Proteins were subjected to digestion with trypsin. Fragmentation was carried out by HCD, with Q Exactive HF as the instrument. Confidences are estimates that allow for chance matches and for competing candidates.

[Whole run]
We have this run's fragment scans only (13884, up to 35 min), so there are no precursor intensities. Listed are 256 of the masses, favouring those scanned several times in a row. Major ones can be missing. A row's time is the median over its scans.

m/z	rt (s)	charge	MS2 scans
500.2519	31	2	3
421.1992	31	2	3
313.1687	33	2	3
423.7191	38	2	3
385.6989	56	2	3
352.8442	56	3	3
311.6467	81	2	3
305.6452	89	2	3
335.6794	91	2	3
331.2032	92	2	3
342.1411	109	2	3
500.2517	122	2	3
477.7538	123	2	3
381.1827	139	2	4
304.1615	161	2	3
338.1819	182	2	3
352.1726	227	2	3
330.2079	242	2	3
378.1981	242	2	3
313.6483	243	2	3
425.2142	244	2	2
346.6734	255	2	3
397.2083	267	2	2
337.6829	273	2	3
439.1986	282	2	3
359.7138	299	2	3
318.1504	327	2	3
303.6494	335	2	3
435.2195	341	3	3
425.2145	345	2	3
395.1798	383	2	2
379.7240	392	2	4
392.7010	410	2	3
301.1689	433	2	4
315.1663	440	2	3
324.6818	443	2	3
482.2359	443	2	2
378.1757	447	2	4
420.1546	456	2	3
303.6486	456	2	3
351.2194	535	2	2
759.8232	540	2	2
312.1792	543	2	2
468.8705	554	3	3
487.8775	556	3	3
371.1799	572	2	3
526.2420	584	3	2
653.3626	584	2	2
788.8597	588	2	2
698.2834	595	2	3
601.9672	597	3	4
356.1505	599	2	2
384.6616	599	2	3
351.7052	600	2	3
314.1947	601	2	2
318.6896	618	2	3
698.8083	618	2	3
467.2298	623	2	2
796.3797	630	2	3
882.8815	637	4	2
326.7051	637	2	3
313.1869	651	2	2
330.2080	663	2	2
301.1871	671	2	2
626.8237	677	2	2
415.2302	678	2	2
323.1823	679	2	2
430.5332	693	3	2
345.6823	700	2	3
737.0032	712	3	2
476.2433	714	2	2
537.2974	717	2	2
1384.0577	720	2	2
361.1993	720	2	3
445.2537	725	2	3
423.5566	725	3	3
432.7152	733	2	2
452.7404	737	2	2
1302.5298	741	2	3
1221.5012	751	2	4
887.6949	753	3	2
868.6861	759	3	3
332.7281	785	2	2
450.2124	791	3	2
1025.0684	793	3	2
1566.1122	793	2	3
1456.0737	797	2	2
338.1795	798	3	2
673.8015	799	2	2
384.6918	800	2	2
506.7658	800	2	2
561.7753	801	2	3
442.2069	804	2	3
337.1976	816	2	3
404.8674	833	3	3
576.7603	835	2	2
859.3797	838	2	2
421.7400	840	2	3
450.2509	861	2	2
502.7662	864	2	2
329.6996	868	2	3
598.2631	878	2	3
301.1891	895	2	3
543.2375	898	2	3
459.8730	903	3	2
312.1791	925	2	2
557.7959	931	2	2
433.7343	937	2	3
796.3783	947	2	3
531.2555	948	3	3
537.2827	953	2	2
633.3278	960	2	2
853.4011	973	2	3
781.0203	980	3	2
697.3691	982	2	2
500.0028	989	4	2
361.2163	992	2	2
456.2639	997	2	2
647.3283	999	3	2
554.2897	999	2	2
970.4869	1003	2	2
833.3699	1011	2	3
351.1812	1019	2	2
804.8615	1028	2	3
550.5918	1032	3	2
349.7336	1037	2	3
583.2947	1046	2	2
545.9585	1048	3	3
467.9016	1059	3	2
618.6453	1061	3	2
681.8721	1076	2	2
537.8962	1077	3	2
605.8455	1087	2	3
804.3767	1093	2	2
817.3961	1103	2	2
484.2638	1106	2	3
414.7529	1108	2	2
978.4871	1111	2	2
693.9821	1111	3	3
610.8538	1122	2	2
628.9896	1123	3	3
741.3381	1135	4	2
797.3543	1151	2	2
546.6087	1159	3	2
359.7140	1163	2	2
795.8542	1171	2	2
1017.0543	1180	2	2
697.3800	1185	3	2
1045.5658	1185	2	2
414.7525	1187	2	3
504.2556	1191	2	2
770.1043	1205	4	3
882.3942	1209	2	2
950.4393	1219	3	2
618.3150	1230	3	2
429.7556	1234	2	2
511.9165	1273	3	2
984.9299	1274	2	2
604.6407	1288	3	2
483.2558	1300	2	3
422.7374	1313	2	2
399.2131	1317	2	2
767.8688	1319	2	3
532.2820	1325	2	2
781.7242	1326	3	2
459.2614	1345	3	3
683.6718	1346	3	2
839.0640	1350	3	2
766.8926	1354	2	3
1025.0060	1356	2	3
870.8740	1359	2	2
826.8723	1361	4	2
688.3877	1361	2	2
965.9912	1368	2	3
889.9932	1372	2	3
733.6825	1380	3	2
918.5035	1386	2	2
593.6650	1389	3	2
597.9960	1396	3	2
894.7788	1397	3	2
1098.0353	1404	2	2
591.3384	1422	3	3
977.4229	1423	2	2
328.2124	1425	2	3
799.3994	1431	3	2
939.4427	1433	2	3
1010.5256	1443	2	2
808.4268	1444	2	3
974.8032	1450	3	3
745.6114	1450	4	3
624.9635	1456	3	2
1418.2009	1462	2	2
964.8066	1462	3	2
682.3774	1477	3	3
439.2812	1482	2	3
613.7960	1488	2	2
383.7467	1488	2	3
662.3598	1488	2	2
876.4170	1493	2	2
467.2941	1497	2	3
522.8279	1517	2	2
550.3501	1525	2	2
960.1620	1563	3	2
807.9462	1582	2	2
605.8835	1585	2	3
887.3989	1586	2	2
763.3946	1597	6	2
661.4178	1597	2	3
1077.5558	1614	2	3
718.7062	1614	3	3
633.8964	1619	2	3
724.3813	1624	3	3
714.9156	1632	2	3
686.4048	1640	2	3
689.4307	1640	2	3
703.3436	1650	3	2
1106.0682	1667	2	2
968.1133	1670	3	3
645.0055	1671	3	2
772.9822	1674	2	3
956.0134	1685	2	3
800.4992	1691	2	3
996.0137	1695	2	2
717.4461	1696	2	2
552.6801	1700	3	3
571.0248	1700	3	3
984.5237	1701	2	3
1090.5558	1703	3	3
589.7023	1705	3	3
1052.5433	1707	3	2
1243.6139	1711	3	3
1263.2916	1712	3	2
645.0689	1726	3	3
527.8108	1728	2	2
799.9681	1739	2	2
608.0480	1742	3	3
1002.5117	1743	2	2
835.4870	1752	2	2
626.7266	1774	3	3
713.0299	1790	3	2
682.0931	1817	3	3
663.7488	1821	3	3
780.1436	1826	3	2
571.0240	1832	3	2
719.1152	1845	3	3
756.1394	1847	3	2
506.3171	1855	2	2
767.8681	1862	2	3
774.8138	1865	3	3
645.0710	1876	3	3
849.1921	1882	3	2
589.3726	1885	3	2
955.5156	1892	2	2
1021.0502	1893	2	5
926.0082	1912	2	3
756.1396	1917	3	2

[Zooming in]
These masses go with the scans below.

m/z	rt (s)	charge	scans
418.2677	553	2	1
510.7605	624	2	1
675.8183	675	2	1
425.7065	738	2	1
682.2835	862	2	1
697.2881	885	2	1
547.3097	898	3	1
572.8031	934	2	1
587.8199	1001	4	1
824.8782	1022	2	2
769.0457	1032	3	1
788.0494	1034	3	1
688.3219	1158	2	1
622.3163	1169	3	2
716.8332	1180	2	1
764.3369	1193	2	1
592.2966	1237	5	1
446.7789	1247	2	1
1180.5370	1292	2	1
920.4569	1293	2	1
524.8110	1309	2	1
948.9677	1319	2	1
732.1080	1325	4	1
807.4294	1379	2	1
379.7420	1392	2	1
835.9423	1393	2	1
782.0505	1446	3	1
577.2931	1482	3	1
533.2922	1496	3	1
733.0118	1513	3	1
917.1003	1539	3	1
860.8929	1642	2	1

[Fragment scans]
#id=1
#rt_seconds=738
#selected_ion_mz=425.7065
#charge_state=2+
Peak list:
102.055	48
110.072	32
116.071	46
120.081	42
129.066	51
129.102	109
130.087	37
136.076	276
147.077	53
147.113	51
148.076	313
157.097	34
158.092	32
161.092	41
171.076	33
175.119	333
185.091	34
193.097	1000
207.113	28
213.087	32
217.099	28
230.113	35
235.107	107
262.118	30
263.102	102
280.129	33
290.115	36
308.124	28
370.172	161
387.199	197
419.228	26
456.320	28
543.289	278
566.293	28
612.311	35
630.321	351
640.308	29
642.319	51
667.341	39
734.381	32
Possible sequences: none found

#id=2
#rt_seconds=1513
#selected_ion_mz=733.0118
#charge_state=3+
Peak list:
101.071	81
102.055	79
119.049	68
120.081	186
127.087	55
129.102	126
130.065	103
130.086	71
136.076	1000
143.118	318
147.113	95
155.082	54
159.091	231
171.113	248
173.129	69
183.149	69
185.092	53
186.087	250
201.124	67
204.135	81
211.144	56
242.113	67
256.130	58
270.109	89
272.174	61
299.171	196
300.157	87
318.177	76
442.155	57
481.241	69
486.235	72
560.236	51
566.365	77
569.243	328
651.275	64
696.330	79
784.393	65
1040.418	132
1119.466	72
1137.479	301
Possible sequences:
- GLEWIGQIYPGDGDTNYNGK (confidence 99%)
Peak labels:
147.113 y1
204.135 y2
318.177 y3
481.241 y4
696.330 y6
1040.418 y10
1137.479 y11
569.243 y11++
171.113 b2
300.157 b3
486.235 b4
784.393 b7
129.102 y1-H2O
130.086 y1-NH3
1119.466 y11-H2O
560.236 y11-H2O++
143.118 a2
127.087 int(PG-CO)
155.082 int(PG)
186.087 int(GQ)
270.109 int(PGD)
299.171 int(IGQ)
442.155 int(PGDGD)
101.071 immonium Q
102.055 immonium E
136.076 immonium Y
159.091 immonium W

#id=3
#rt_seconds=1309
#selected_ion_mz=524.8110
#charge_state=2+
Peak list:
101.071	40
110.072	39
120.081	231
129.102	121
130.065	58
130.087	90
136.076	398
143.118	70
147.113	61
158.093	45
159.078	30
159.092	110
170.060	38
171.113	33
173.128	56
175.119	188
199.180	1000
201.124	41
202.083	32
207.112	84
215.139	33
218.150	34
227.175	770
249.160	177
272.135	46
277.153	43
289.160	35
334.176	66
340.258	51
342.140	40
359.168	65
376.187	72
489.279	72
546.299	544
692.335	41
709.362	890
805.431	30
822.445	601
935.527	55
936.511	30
Possible sequences:
- LLIYGISNR (confidence 99%)
Peak labels:
175.119 y1
289.160 y2
376.187 y3
489.279 y4
546.299 y5
709.362 y6
822.445 y7
935.527 y8
227.175 b2
340.258 b3
158.093 y1-NH3
272.135 y2-NH3
359.168 y3-NH3
692.335 y6-NH3
805.431 y7-NH3
199.180 a2
143.118 int(GI-CO)
171.113 int(GI)
173.128 int(IS-CO)
201.124 int(IS)
202.083 int(SN)
249.160 int(IY-CO)
277.153 int(IY)
334.176 int(IYG)
136.076 immonium Y

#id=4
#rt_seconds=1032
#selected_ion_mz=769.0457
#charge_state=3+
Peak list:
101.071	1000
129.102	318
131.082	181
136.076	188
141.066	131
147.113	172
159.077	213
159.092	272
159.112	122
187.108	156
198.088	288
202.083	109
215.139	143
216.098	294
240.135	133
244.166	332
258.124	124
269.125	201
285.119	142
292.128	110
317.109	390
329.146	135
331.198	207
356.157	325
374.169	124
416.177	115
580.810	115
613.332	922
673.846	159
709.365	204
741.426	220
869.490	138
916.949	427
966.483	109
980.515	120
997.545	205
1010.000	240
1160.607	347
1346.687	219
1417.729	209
Possible sequences:
- ASQSVSNDVAWYQQKPGQSPK (confidence 99%)
Peak labels:
147.113 y1
244.166 y2
331.198 y3
613.332 y6
741.426 y7
869.490 y8
997.545 y9
1160.607 y10
580.810 y10++
1346.687 y11
673.846 y11++
1417.729 y12
709.365 y12++
916.949 y16++
966.483 y17++
1010.000 y18++
159.077 b2
374.169 b4
129.102 y1-H2O
980.515 y9-NH3
141.066 b2-H2O
269.125 b3-H2O
356.157 b4-H2O
131.082 a2
159.112 int(SV-CO)
187.108 int(SV)
198.088 int(SQ-H2O)
202.083 int(SN)
216.098 int(SQ)
258.124 int(AW)
292.128 int(YQ)
317.109 int(SND)
329.146 int(NDV)
416.177 int(VSND)
101.071 immonium Q
136.076 immonium Y
159.092 immonium W

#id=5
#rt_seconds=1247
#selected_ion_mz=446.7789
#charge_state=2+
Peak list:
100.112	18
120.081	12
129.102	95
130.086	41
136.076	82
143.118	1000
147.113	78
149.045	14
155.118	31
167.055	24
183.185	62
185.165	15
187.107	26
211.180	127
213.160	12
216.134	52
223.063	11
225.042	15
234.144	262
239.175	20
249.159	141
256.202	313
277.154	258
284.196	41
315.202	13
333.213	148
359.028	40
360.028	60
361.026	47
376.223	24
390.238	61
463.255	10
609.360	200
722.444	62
Possible sequences:
- [Carbamidomethyl]-LIYLVSK (confidence 75%)
Peak labels:
147.113 y1
234.144 y2
333.213 y3
609.360 y5
722.444 y6
284.196 b2
129.102 y1-H2O
130.086 y1-NH3
216.134 y2-H2O
315.202 y3-H2O
143.118 a1
256.202 a2
185.165 int(LV-CO)
187.107 int(VS)
213.160 int(LV)
249.159 int(IY-CO)
277.154 int(IY)
376.223 int(YLV)
390.238 int(IYL)
463.255 int(YLVS)
136.076 immonium Y

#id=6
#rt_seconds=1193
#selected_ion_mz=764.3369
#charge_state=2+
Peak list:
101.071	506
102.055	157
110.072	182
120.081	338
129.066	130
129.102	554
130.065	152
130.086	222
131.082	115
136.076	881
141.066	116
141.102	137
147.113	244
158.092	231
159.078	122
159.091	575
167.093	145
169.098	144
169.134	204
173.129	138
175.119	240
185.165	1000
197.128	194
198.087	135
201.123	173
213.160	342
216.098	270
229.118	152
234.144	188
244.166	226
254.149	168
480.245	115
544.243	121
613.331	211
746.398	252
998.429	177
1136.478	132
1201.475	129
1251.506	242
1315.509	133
Possible sequences:
- VLDSDGSYFM[Oxidation]YSK (confidence 85%)
Peak labels:
147.113 y1
234.144 y2
544.243 y4
998.429 y8
1315.509 y11
213.160 b2
129.102 y1-H2O
130.086 y1-NH3
480.245 y4-CH4SO
185.165 a2
120.081 immonium F
136.076 immonium Y

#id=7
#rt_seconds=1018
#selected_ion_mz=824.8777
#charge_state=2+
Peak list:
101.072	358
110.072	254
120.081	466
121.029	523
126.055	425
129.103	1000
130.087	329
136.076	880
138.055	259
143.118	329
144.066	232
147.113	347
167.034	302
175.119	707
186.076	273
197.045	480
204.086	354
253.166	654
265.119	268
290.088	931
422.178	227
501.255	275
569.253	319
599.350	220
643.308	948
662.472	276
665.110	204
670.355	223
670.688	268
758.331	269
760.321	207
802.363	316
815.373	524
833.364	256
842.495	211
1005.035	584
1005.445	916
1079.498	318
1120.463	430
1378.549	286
Possible sequences:
- LREEDTATYFC[Carbamidomethyl]SR isolated at M+1 (confidence 99%)
Peak labels:
175.119 y1
422.178 y3
569.253 y4
833.364 y6
1005.445 y8
1120.463 y9
1378.549 y11
643.308 b5
815.373 b7
1079.498 b9
253.166 b2-NH3
265.119 int(TY)
120.081 immonium F
136.076 immonium Y

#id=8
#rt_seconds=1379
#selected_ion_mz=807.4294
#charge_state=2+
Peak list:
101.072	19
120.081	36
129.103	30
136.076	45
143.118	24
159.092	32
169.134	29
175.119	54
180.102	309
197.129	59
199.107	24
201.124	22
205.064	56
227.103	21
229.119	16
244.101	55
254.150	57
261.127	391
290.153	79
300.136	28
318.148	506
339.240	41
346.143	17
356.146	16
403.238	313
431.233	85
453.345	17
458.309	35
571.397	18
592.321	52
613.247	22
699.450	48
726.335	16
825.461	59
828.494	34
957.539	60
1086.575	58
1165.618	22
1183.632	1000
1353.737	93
Possible sequences:
- IM[Oxidation]GIPEEEQIGLLR (confidence 99%)
Peak labels:
175.119 y1
458.309 y4
571.397 y5
699.450 y6
828.494 y7
957.539 y8
1086.575 y9
1183.632 y10
592.321 y10++
1353.737 y12
261.127 b2
318.148 b3
431.233 b4
1165.618 y10-H2O
197.129 b2-CH4SO
254.150 b3-CH4SO
300.136 b3-H2O
290.153 a3
403.238 a4
199.107 int(PE-CO)
205.064 int(M[Oxidation]G)
227.103 int(PE)
356.146 int(PEE)
613.247 int(PEEEQ)
726.335 int(PEEEQI)
101.072 immonium Q

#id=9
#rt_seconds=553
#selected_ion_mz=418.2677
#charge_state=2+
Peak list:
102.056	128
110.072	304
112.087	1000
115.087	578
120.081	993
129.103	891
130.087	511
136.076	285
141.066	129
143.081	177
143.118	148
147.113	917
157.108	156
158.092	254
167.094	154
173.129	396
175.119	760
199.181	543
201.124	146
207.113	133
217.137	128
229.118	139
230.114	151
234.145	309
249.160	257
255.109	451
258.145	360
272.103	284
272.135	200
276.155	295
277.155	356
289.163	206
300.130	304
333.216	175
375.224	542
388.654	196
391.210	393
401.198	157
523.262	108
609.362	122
Possible sequences:
- LIYLVSK (confidence 95%)
Peak labels:
147.113 y1
234.145 y2
333.216 y3
609.362 y5
129.103 y1-H2O
130.087 y1-NH3
199.181 a2
136.076 immonium Y

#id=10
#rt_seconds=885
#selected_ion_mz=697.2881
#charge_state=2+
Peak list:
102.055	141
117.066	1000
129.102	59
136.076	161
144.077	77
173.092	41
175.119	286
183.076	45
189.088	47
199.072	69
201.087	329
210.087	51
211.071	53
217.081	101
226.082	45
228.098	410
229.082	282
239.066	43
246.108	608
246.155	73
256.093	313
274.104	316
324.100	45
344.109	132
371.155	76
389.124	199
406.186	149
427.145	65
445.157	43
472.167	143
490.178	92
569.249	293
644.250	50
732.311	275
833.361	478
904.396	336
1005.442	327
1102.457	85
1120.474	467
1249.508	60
Possible sequences:
- [Carbamidomethyl]-SEDTATYYC[Carbamidomethyl]AR (confidence 75%)
- SE[Carbamidomethyl]DTATYYC[Carbamidomethyl]AR (confidence 10%)
The doubt is over which residue is modified.
Peak labels, assuming the first:
175.119 y1
246.155 y2
406.186 y3
569.249 y4
732.311 y5
833.361 y6
904.396 y7
1005.442 y8
1120.474 y9
1249.508 y10
274.104 b2
389.124 b3
490.178 b4
1102.457 y9-H2O
256.093 b2-H2O
472.167 b4-H2O
644.250 b6-H2O
117.066 a1
246.108 a2
173.092 int(TA)
189.088 int(DT-CO)
199.072 int(DT-H2O)
217.081 int(DT)
324.100 int(YC[Carbamidomethyl])
102.055 immonium E
136.076 immonium Y

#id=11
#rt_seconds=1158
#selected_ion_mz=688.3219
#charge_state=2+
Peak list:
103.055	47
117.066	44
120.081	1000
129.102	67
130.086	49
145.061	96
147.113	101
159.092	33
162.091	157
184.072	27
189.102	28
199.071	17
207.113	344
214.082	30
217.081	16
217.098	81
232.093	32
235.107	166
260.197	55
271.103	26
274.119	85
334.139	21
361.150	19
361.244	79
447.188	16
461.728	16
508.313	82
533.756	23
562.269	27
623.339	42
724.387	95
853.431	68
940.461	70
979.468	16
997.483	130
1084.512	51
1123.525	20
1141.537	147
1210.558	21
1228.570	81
Possible sequences:
- FSGSGSETDFTLK (confidence 99%)
Peak labels:
147.113 y1
260.197 y2
361.244 y3
508.313 y4
623.339 y5
724.387 y6
853.431 y7
940.461 y8
997.483 y9
1084.512 y10
1141.537 y11
1228.570 y12
235.107 b2
129.102 y1-H2O
130.086 y1-NH3
461.728 y8-H2O++
979.468 y9-H2O
533.756 y10-H2O++
1123.525 y11-H2O
562.269 y11-H2O++
1210.558 y12-H2O
217.098 b2-H2O
274.119 b3-H2O
361.150 b4-H2O
207.113 a2
117.066 int(SG-CO)
145.061 int(SG)
199.071 int(SE-H2O)
214.082 int(SGS-H2O)
217.081 int(SE)
232.093 int(SGS)
120.081 immonium F

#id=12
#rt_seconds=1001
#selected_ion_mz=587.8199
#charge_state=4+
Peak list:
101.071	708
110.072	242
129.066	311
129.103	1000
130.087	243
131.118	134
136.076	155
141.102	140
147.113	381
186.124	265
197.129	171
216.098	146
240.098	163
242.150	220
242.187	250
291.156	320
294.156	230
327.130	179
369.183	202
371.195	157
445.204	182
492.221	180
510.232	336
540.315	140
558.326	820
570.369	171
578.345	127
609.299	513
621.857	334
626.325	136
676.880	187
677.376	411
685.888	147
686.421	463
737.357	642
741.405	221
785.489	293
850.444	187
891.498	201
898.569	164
Possible sequences:
- VHSQVQLQQSDAELVKPGASVK (confidence 60%)
Peak labels:
147.113 y1
558.326 y6
686.421 y7
785.489 y8
898.569 y9
129.103 y1-H2O
130.087 y1-NH3
540.315 y6-H2O
216.098 int(GAS)
101.071 immonium Q
110.072 immonium H

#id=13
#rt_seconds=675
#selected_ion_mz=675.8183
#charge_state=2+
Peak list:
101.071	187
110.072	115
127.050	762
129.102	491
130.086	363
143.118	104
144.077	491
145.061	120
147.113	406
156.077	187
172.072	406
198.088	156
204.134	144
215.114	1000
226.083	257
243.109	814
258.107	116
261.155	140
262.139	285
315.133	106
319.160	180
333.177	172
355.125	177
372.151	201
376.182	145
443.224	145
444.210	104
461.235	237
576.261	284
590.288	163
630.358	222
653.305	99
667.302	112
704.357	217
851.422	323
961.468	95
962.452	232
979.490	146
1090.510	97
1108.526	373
Possible sequences:
- [Carbamidomethyl]-NAEQFKDQADK (confidence 85%)
Peak labels:
147.113 y1
262.139 y2
333.177 y3
461.235 y4
576.261 y5
704.357 y6
851.422 y7
979.490 y8
1108.526 y9
590.288 y10++
172.072 b1
243.109 b2
372.151 b3
129.102 y1-H2O
130.086 y1-NH3
443.224 y4-H2O
444.210 y4-NH3
961.468 y8-H2O
962.452 y8-NH3
1090.510 y9-H2O
226.083 b2-NH3
355.125 b3-NH3
144.077 a1
215.114 a2
667.302 precursor-NH3++
258.107 int(EQ)
101.071 immonium Q

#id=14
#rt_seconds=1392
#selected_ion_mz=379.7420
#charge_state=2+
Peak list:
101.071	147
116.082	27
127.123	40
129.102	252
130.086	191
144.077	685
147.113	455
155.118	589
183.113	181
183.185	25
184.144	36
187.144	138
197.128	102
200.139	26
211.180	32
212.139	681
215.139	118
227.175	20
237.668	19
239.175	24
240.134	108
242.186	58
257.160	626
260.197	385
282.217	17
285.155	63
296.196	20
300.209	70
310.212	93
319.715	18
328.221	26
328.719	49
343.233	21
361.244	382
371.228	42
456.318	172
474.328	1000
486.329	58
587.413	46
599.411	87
Possible sequences:
- [Carbamidomethyl]-GLGITIK (confidence 30%)
- [Carbamidomethyl]-GLGITLK (confidence 30%)
Mass alone cannot separate the I and L versions.
Peak labels, assuming the first:
147.113 y1
260.197 y2
361.244 y3
474.328 y4
237.668 y4++
285.155 b3
129.102 y1-H2O
130.086 y1-NH3
242.186 y2-H2O
343.233 y3-H2O
456.318 y4-H2O
200.139 a2
257.160 a3
371.228 precursor-NH3++
187.144 int(IT-CO)
197.128 int(IT-H2O)
215.139 int(IT)
310.212 int(ITI-H2O)
328.221 int(ITI)

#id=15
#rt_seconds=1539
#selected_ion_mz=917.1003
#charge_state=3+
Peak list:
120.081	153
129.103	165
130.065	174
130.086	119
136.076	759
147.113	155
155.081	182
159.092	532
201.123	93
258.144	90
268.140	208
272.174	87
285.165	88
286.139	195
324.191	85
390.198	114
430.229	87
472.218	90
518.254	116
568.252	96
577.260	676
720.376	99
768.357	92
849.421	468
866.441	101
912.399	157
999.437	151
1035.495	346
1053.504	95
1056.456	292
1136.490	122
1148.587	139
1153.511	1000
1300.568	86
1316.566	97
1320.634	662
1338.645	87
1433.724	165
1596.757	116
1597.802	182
Possible sequences:
- [Gln->pyro-Glu]-QRPGQGLEWIGDIYPGSGSTNYNEK (confidence 99%)
Peak labels:
147.113 y1
390.198 y3
768.357 y6
912.399 y8
999.437 y9
1056.456 y10
1153.511 y11
577.260 y11++
1316.566 y12
268.140 b2
720.376 b7
849.421 b8
1035.495 b9
518.254 b9++
1148.587 b10
1320.634 b12
1433.724 b13
129.103 y1-H2O
130.086 y1-NH3
258.144 y2-H2O
1136.490 y11-NH3
568.252 y11-H2O++
155.081 int(PG)
286.139 int(IGD)
472.218 int(WIGD)
136.076 immonium Y
159.092 immonium W

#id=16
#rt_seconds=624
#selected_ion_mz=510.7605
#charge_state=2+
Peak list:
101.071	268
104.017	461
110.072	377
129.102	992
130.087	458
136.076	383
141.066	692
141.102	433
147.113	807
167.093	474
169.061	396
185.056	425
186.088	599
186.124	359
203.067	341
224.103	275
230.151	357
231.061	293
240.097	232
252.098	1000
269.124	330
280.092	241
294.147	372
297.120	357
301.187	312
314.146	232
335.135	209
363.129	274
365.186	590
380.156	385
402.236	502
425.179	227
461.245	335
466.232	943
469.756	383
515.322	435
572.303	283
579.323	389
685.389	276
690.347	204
Possible sequences:
- [Carbamidomethyl]-QQQLTAM[Oxidation]K (confidence 80%)
Peak labels:
147.113 y1
294.147 y2
365.186 y3
466.232 y4
579.323 y5
186.088 b1
314.146 b2
129.102 y1-H2O
130.087 y1-NH3
230.151 y2-CH4SO
301.187 y3-CH4SO
402.236 y4-CH4SO
515.322 y5-CH4SO
690.347 y6-NH3
297.120 b2-NH3
425.179 b3-NH3
101.071 immonium Q

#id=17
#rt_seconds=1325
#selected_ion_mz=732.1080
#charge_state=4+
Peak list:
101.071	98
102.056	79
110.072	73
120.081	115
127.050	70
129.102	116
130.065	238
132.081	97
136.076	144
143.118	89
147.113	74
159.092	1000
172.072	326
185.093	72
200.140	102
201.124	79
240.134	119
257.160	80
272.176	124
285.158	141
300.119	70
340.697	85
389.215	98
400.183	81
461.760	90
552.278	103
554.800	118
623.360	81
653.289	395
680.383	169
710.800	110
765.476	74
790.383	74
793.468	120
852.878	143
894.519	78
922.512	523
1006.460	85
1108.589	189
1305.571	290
Possible sequences:
- QRPIQGLEWIGNIDPSDSETHYNQK (confidence 98%)
Peak labels:
147.113 y1
389.215 y3
552.278 y4
790.383 y6
1006.460 y8
1305.571 y11
653.289 y11++
710.800 y12++
852.878 y15++
623.360 b5
680.383 b6
340.697 b6++
793.468 b7
922.512 b8
461.760 b8++
1108.589 b9
554.800 b9++
129.102 y1-H2O
257.160 y2-H2O
101.071 a1
765.476 a7
894.519 a8
172.072 int(GN)
185.093 int(PS)
285.158 int(IGN)
300.119 int(DPS)
400.183 int(GNID)
102.056 immonium E
110.072 immonium H
136.076 immonium Y
159.092 immonium W

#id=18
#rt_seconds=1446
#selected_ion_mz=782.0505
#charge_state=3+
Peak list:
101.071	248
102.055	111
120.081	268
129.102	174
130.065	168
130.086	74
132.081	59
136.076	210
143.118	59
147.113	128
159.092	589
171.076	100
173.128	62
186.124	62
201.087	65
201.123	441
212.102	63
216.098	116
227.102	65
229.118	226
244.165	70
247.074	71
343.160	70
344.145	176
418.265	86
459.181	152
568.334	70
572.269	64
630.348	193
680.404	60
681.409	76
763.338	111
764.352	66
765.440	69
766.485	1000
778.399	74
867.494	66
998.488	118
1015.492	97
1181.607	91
Possible sequences:
- [Carbamidomethyl]-ASQDIGSSLNWLQQEPDGTIK (confidence 40%)
Peak labels:
147.113 y1
418.265 y4
630.348 y6
1015.492 y9
216.098 b2
459.181 b4
572.269 b5
129.102 y1-H2O
130.086 y1-NH3
201.123 y4-NH3++
998.488 y9-NH3
101.071 a1
102.055 immonium E
159.092 immonium W

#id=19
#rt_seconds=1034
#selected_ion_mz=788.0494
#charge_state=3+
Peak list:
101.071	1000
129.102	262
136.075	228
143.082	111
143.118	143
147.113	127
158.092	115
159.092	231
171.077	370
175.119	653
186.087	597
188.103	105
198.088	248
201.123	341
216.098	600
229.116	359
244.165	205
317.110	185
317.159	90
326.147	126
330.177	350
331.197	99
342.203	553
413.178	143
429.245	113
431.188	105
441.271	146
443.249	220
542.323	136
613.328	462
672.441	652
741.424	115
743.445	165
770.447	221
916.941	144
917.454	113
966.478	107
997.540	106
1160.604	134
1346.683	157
Compared with scan 4, the neutral mass is about 57.01 Da heavier. Shared peaks include scan 4's y3, y6, y7, y9, y10, y11, y16++ and y17++. Shifted by that mass: that scan's b4 to 431.188.
Possible sequences:
- [Carbamidomethyl]-ASQSVSNDVAWYQQKPGQSPK (confidence 70%)
Peak labels:
147.113 y1
244.165 y2
331.197 y3
613.328 y6
741.424 y7
997.540 y9
1160.604 y10
1346.683 y11
916.941 y16++
966.478 y17++
216.098 b2
431.188 b4
129.102 y1-H2O
198.088 b2-H2O
326.147 b3-H2O
413.178 b4-H2O
101.071 a1
188.103 a2
158.092 int(GQ-CO)
186.087 int(GQ)
317.110 int(SND)
136.075 immonium Y
159.092 immonium W

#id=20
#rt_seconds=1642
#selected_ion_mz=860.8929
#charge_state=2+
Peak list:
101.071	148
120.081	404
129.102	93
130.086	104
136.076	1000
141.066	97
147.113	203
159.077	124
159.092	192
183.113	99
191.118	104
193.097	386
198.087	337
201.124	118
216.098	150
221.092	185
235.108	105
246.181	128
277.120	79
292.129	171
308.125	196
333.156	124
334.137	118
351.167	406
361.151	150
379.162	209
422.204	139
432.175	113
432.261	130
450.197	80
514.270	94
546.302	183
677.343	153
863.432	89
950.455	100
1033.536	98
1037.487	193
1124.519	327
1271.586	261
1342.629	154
Possible sequences:
- ASGYAFSSSWMNWVK (confidence 99%)
Peak labels:
147.113 y1
246.181 y2
432.261 y3
546.302 y4
677.343 y5
863.432 y6
950.455 y7
1037.487 y8
1124.519 y9
1271.586 y10
1342.629 y11
159.077 b2
216.098 b3
379.162 b4
450.197 b5
129.102 y1-H2O
130.086 y1-NH3
141.066 b2-H2O
198.087 b3-H2O
361.151 b4-H2O
351.167 a4
422.204 a5
193.097 int(GY-CO)
221.092 int(GY)
235.108 int(YA)
292.129 int(GYA)
308.125 int(SGY)
120.081 immonium F
136.076 immonium Y
159.092 immonium W

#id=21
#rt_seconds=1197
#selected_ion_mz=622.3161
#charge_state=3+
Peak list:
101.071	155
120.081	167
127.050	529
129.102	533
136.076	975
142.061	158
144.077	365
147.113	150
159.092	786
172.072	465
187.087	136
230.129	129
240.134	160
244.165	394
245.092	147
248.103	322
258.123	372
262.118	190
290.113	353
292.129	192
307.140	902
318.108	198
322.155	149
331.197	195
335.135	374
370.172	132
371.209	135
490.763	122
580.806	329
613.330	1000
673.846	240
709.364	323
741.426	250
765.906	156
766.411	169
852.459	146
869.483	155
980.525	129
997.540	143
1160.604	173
Possible sequences:
- [Carbamidomethyl]-NYLAWYQQKPGQSPK (confidence 85%)
Peak labels:
147.113 y1
244.165 y2
331.197 y3
230.129 y4++
613.330 y6
741.426 y7
869.483 y8
997.540 y9
1160.604 y10
580.806 y10++
673.846 y11++
709.364 y12++
765.906 y13++
172.072 b1
335.135 b2
129.102 y1-H2O
852.459 y8-NH3
980.525 y9-NH3
490.763 y9-NH3++
318.108 b2-NH3
144.077 a1
307.140 a2
258.123 int(AW)
292.129 int(YQ)
370.172 int(PGQS)
371.209 int(LAW)
101.071 immonium Q
136.076 immonium Y
159.092 immonium W
766.411 y13++ isotope

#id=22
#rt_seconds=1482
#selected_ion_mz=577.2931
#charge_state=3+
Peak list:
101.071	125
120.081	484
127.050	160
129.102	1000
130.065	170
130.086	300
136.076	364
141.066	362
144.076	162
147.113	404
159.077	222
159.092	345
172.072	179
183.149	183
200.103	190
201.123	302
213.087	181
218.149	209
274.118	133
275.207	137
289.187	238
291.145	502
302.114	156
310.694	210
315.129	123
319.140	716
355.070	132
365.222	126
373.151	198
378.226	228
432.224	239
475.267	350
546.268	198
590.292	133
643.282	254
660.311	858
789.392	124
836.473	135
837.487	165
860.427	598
Possible sequences:
- [Carbamidomethyl]-NFINNPLAQADWAAK (confidence 85%)
Peak labels:
147.113 y1
218.149 y2
289.187 y3
475.267 y4
590.292 y5
789.392 y7
860.427 y8
172.072 b1
319.140 b2
432.224 b3
546.268 b4
660.311 b5
129.102 y1-H2O
130.086 y1-NH3
201.123 y2-NH3
302.114 b2-NH3
643.282 b5-NH3
144.076 a1
291.145 a2
200.103 int(AQ)
315.129 int(QAD)
373.151 int(ADW)
101.071 immonium Q
120.081 immonium F
159.092 immonium W

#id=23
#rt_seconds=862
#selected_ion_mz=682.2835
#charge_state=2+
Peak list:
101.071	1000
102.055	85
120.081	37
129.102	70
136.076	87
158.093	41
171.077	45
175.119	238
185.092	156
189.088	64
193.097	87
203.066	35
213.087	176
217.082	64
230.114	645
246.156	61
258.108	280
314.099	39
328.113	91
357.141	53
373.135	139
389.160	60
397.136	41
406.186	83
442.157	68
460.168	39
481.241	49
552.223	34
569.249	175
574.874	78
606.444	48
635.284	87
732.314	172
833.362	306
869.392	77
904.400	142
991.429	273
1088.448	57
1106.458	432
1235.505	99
Possible sequences:
- [Carbamidomethyl]-AEDSATYYC[Carbamidomethyl]AR (confidence 70%)
- AE[Carbamidomethyl]DSATYYC[Carbamidomethyl]AR (confidence 15%)
The doubt is over which residue is modified.
Peak labels, assuming the first:
175.119 y1
246.156 y2
406.186 y3
569.249 y4
732.314 y5
833.362 y6
904.400 y7
991.429 y8
1106.458 y9
1235.505 y10
258.108 b2
373.135 b3
460.168 b4
158.093 y1-NH3
389.160 y3-NH3
552.223 y4-NH3
1088.448 y9-H2O
442.157 b4-H2O
101.071 a1
230.114 a2
203.066 int(DS)
102.055 immonium E
136.076 immonium Y

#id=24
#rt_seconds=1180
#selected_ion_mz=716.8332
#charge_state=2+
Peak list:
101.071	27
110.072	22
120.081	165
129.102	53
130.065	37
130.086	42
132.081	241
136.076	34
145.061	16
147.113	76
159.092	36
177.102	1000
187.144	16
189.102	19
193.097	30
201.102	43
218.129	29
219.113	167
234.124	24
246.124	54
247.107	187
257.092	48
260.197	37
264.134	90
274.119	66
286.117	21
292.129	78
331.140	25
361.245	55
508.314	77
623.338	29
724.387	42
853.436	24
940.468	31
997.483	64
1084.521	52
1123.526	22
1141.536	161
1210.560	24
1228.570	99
Against scan 11, this peptide measures about 57.02 Da heavier. Recurring here: scan 11's y5, y6, y7, y8, y9, y10, y11 and y12. Moved by the same mass: that scan's b2 to 292.129.
Possible sequences:
- [Carbamidomethyl]-FSGSGSETDFTLK (confidence 80%)
Peak labels:
147.113 y1
260.197 y2
361.245 y3
508.314 y4
623.338 y5
724.387 y6
853.436 y7
940.468 y8
997.483 y9
1084.521 y10
1141.536 y11
1228.570 y12
292.129 b2
129.102 y1-H2O
130.086 y1-NH3
1123.526 y11-H2O
1210.560 y12-H2O
274.119 b2-H2O
331.140 b3-H2O
177.102 a1
264.134 a2
145.061 int(SG)
120.081 immonium F

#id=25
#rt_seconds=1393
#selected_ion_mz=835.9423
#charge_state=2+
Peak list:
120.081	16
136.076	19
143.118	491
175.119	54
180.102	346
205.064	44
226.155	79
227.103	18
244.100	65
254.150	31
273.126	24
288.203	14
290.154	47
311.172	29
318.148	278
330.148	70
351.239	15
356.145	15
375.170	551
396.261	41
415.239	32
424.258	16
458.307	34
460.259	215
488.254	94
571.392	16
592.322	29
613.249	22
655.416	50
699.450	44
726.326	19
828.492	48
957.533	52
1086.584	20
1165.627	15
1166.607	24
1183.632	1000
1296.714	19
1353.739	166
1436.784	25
Relative to scan 8, the neutral mass is about 57.03 Da heavier. Shared peaks include that scan's y5, y6, y7, y8, y9, y10, y10++ and y12. Moved by the same mass: scan 8's b2 to 318.148, b3 to 375.170, b4 to 488.254.
Possible sequences:
- [Carbamidomethyl]-IM[Oxidation]GIPEEEQIGLLR (confidence 90%)
Peak labels:
175.119 y1
288.203 y2
458.307 y4
571.392 y5
699.450 y6
828.492 y7
957.533 y8
1086.584 y9
1183.632 y10
592.322 y10++
1296.714 y11
1353.739 y12
318.148 b2
375.170 b3
488.254 b4
1165.627 y10-H2O
1166.607 y10-NH3
1436.784 y13-CH4SO
254.150 b2-CH4SO
311.172 b3-CH4SO
424.258 b4-CH4SO
143.118 a1
290.154 a2
460.259 a4
205.064 int(M[Oxidation]G)
227.103 int(PE)
356.145 int(PEE)
613.249 int(PEEEQ)
726.326 int(PEEEQI)

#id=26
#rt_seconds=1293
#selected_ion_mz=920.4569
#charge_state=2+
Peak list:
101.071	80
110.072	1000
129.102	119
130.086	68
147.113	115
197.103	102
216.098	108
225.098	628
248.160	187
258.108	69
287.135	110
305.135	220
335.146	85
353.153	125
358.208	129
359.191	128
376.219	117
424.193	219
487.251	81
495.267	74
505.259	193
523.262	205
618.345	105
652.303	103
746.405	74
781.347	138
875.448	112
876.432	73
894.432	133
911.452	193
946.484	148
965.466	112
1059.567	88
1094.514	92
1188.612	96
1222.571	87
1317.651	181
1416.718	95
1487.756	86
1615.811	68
Possible sequences:
- HSQAVEELAEQLEQTK (confidence 99%)
Peak labels:
147.113 y1
248.160 y2
376.219 y3
505.259 y4
618.345 y5
746.405 y6
875.448 y7
946.484 y8
1059.567 y9
1188.612 y10
1317.651 y11
1416.718 y12
1487.756 y13
1615.811 y14
225.098 b2
353.153 b3
424.193 b4
523.262 b5
652.303 b6
781.347 b7
894.432 b8
965.466 b9
1094.514 b10
1222.571 b11
129.102 y1-H2O
130.086 y1-NH3
358.208 y3-H2O
359.191 y3-NH3
487.251 y4-H2O
335.146 b3-H2O
197.103 a2
495.267 a5
911.452 precursor-H2O++
216.098 int(SQ)
258.108 int(EQ)
287.135 int(SQA)
101.071 immonium Q
110.072 immonium H

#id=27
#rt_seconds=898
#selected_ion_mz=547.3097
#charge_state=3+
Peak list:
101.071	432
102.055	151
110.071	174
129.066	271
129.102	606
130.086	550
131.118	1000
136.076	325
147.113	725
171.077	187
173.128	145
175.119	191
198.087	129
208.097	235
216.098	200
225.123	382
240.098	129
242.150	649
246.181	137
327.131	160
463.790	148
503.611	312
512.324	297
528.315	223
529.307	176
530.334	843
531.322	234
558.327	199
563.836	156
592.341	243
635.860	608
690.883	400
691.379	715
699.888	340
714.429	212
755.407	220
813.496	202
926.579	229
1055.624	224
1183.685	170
Possible sequences:
- LQQSGAELVRPGASVK (confidence 99%)
Peak labels:
147.113 y1
246.181 y2
558.327 y6
714.429 y7
813.496 y8
926.579 y9
463.790 y9++
1055.624 y10
528.315 y10++
563.836 y11++
1183.685 y12
592.341 y12++
635.860 y13++
699.888 y14++
242.150 b2
129.102 y1-H2O
130.086 y1-NH3
690.883 y14-H2O++
691.379 y14-NH3++
755.407 y15-NH3++
225.123 b2-NH3
129.066 int(GA)
198.087 int(QS-H2O)
216.098 int(QS)
101.071 immonium Q
102.055 immonium E

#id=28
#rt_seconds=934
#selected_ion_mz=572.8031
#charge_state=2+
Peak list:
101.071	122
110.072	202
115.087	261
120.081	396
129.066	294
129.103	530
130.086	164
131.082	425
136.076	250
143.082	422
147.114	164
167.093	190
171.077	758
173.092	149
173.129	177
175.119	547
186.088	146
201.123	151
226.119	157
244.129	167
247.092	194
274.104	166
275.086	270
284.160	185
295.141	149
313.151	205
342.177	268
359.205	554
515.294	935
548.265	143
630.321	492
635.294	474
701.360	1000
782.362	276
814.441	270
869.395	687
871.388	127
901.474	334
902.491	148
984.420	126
Possible sequences:
- AATSLADGVPSR (confidence 99%)
Peak labels:
175.119 y1
359.205 y3
515.294 y5
701.360 y7
814.441 y8
901.474 y9
143.082 b2
244.129 b3
342.177 y3-NH3
226.119 b3-H2O
313.151 b4-H2O
115.087 a2
173.092 int(AT)
173.129 int(SL-CO)
201.123 int(SL)
284.160 int(VPS)

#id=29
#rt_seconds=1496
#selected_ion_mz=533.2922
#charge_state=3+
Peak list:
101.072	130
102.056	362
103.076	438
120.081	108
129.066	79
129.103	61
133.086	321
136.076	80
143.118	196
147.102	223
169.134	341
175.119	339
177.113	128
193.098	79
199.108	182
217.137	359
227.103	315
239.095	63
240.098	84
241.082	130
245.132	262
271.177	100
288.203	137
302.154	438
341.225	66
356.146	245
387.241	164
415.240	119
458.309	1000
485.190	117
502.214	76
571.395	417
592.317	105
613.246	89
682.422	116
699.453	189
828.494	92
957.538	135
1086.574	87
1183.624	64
Compared with scan 8, the neutral mass is about 15.99 Da lighter. Recurring here: scan 8's y4, y5, y6, y7, y8, y9, y10 and y10++. Shifted by that mass: scan 8's b2 to 245.132, b3 to 302.154, b4 to 415.240.
Possible sequences:
- IMGIPEEEQIGLLR (confidence 99%)
Peak labels:
175.119 y1
288.203 y2
458.309 y4
571.395 y5
699.453 y6
828.494 y7
957.538 y8
1086.574 y9
1183.624 y10
592.317 y10++
245.132 b2
302.154 b3
415.240 b4
271.177 y2-NH3
682.422 y6-NH3
217.137 a2
387.241 a4
199.108 int(PE-CO)
227.103 int(PE)
356.146 int(PEE)
485.190 int(PEEE)
613.246 int(PEEEQ)
101.072 immonium Q
102.056 immonium E

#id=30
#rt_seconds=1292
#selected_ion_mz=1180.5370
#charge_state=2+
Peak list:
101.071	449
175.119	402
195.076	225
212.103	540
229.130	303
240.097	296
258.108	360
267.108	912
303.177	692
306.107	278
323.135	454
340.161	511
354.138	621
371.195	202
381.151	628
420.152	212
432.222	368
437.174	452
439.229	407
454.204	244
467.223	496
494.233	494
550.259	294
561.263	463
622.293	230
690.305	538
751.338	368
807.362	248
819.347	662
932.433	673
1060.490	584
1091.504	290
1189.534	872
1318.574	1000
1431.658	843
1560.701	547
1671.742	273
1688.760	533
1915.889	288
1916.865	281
Possible sequences:
- M[Carbamidomethyl]QQNIQELEEQLEEEEGAR (confidence 45%)
- [Carbamidomethyl]-MQQNIQELEEQLEEEEGAR (confidence 10%)
The doubt is over which residue is modified.
Peak labels, assuming the first:
175.119 y1
303.177 y3
432.222 y4
561.263 y5
690.305 y6
819.347 y7
932.433 y8
1060.490 y9
1189.534 y10
1318.574 y11
1431.658 y12
1560.701 y13
1688.760 y14
1915.889 y16
229.130 y2-NH3
1671.742 y14-NH3
240.097 int(QE-H2O)
258.108 int(QE)
371.195 int(IQE)
101.071 immonium Q

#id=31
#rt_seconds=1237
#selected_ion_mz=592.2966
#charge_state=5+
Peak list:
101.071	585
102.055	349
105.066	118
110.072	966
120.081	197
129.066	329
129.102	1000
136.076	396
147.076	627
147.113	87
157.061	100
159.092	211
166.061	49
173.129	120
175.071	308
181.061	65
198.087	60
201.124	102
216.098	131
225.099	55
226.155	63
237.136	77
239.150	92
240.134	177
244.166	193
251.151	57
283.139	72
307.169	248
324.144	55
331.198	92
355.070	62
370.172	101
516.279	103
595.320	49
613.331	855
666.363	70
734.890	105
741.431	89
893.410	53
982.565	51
Possible sequences:
- SSQSLVHSN[Deamidated]GNTYLHWYLQKPGQSPK (confidence 70%)
- SSQSLVHSNGN[Deamidated]TYLHWYLQKPGQSPK (confidence 15%)
The doubt is over which residue is modified.
Peak labels, assuming the first:
147.113 y1
244.166 y2
331.198 y3
516.279 y5
613.331 y6
307.169 y6++
741.431 y7
982.565 y9
666.363 y11++
734.890 y12++
175.071 b2
129.102 y1-H2O
226.155 y2-H2O
595.320 y6-H2O
157.061 b2-H2O
147.076 a2
173.129 int(SL-CO)
198.087 int(SQ-H2O)
201.124 int(SL)
216.098 int(SQ)
225.099 int(HS)
237.136 int(VH)
251.151 int(LH)
283.139 int(PGQ)
324.144 int(HW)
370.172 int(PGQS)
101.071 immonium Q
110.072 immonium H
136.076 immonium Y
159.092 immonium W

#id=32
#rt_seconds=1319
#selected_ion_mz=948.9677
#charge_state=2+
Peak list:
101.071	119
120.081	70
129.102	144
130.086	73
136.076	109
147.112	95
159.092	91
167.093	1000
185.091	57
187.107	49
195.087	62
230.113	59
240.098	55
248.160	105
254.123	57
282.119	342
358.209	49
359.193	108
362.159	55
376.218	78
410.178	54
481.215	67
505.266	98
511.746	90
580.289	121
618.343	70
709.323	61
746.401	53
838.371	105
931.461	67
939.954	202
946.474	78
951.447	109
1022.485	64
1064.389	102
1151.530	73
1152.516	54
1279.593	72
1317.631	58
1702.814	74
Compared with scan 26, this peptide measures about 57.02 Da heavier. Recurring here: scan 26's y1, y2, y3, y4, y5, y6, y8 and y11. Shifted by that mass: that scan's b2 to 282.119, b3 to 410.178, b4 to 481.215, b5 to 580.289, b6 to 709.323.
Possible sequences:
- H[Carbamidomethyl]SQAVEELAEQLEQTK (confidence 75%)
- [Carbamidomethyl]-HSQAVEELAEQLEQTK (confidence 10%)
The doubt is over which residue is modified.
Peak labels, assuming the first:
147.112 y1
248.160 y2
376.218 y3
505.266 y4
618.343 y5
746.401 y6
946.474 y8
1317.631 y11
282.119 b2
410.178 b3
481.215 b4
580.289 b5
709.323 b6
838.371 b7
951.447 b8
1022.485 b9
511.746 b9++
1151.530 b10
1279.593 b11
129.102 y1-H2O
130.086 y1-NH3
358.209 y3-H2O
359.193 y3-NH3
167.093 a1
254.123 a2
939.954 precursor-H2O++
230.113 int(QT)
101.071 immonium Q

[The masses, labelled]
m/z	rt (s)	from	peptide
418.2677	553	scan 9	LIYLVSK
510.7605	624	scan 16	[Carbamidomethyl]-QQQLTAM[Oxidation]K (uncertain)
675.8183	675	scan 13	[Carbamidomethyl]-NAEQFKDQADK
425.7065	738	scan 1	unlabelled
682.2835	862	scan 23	[Carbamidomethyl]-AEDSATYYC[Carbamidomethyl]AR (site uncertain)
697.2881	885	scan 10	[Carbamidomethyl]-SEDTATYYC[Carbamidomethyl]AR (site uncertain)
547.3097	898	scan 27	LQQSGAELVRPGASVK
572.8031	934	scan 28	AATSLADGVPSR
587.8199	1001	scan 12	VHSQVQLQQSDAELVKPGASVK (uncertain)
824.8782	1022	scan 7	LREEDTATYFC[Carbamidomethyl]SR isolated at M+1
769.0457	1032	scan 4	ASQSVSNDVAWYQQKPGQSPK
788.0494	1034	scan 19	[Carbamidomethyl]-ASQSVSNDVAWYQQKPGQSPK (uncertain)
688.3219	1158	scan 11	FSGSGSETDFTLK
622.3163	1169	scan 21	[Carbamidomethyl]-NYLAWYQQKPGQSPK
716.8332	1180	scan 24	[Carbamidomethyl]-FSGSGSETDFTLK (uncertain)
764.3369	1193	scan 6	VLDSDGSYFM[Oxidation]YSK
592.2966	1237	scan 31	SSQSLVHSN[Deamidated]GNTYLHWYLQKPGQSPK (site uncertain)
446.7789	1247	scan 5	[Carbamidomethyl]-LIYLVSK (uncertain)
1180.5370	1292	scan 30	M[Carbamidomethyl]QQNIQELEEQLEEEEGAR (only a guess)
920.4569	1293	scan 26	HSQAVEELAEQLEQTK
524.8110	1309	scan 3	LLIYGISNR
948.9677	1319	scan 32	H[Carbamidomethyl]SQAVEELAEQLEQTK (site uncertain)
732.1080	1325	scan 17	QRPIQGLEWIGNIDPSDSETHYNQK
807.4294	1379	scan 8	IM[Oxidation]GIPEEEQIGLLR
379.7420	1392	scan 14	[Carbamidomethyl]-GLGITIK (only a guess)
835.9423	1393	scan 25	[Carbamidomethyl]-IM[Oxidation]GIPEEEQIGLLR
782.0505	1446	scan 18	[Carbamidomethyl]-ASQDIGSSLNWLQQEPDGTIK (only a guess)
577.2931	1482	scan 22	[Carbamidomethyl]-NFINNPLAQADWAAK
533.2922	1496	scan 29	IMGIPEEEQIGLLR
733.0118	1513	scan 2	GLEWIGQIYPGDGDTNYNGK
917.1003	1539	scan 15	[Gln->pyro-Glu]-QRPGQGLEWIGDIYPGSGSTNYNEK
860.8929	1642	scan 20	ASGYAFSSSWMNWVK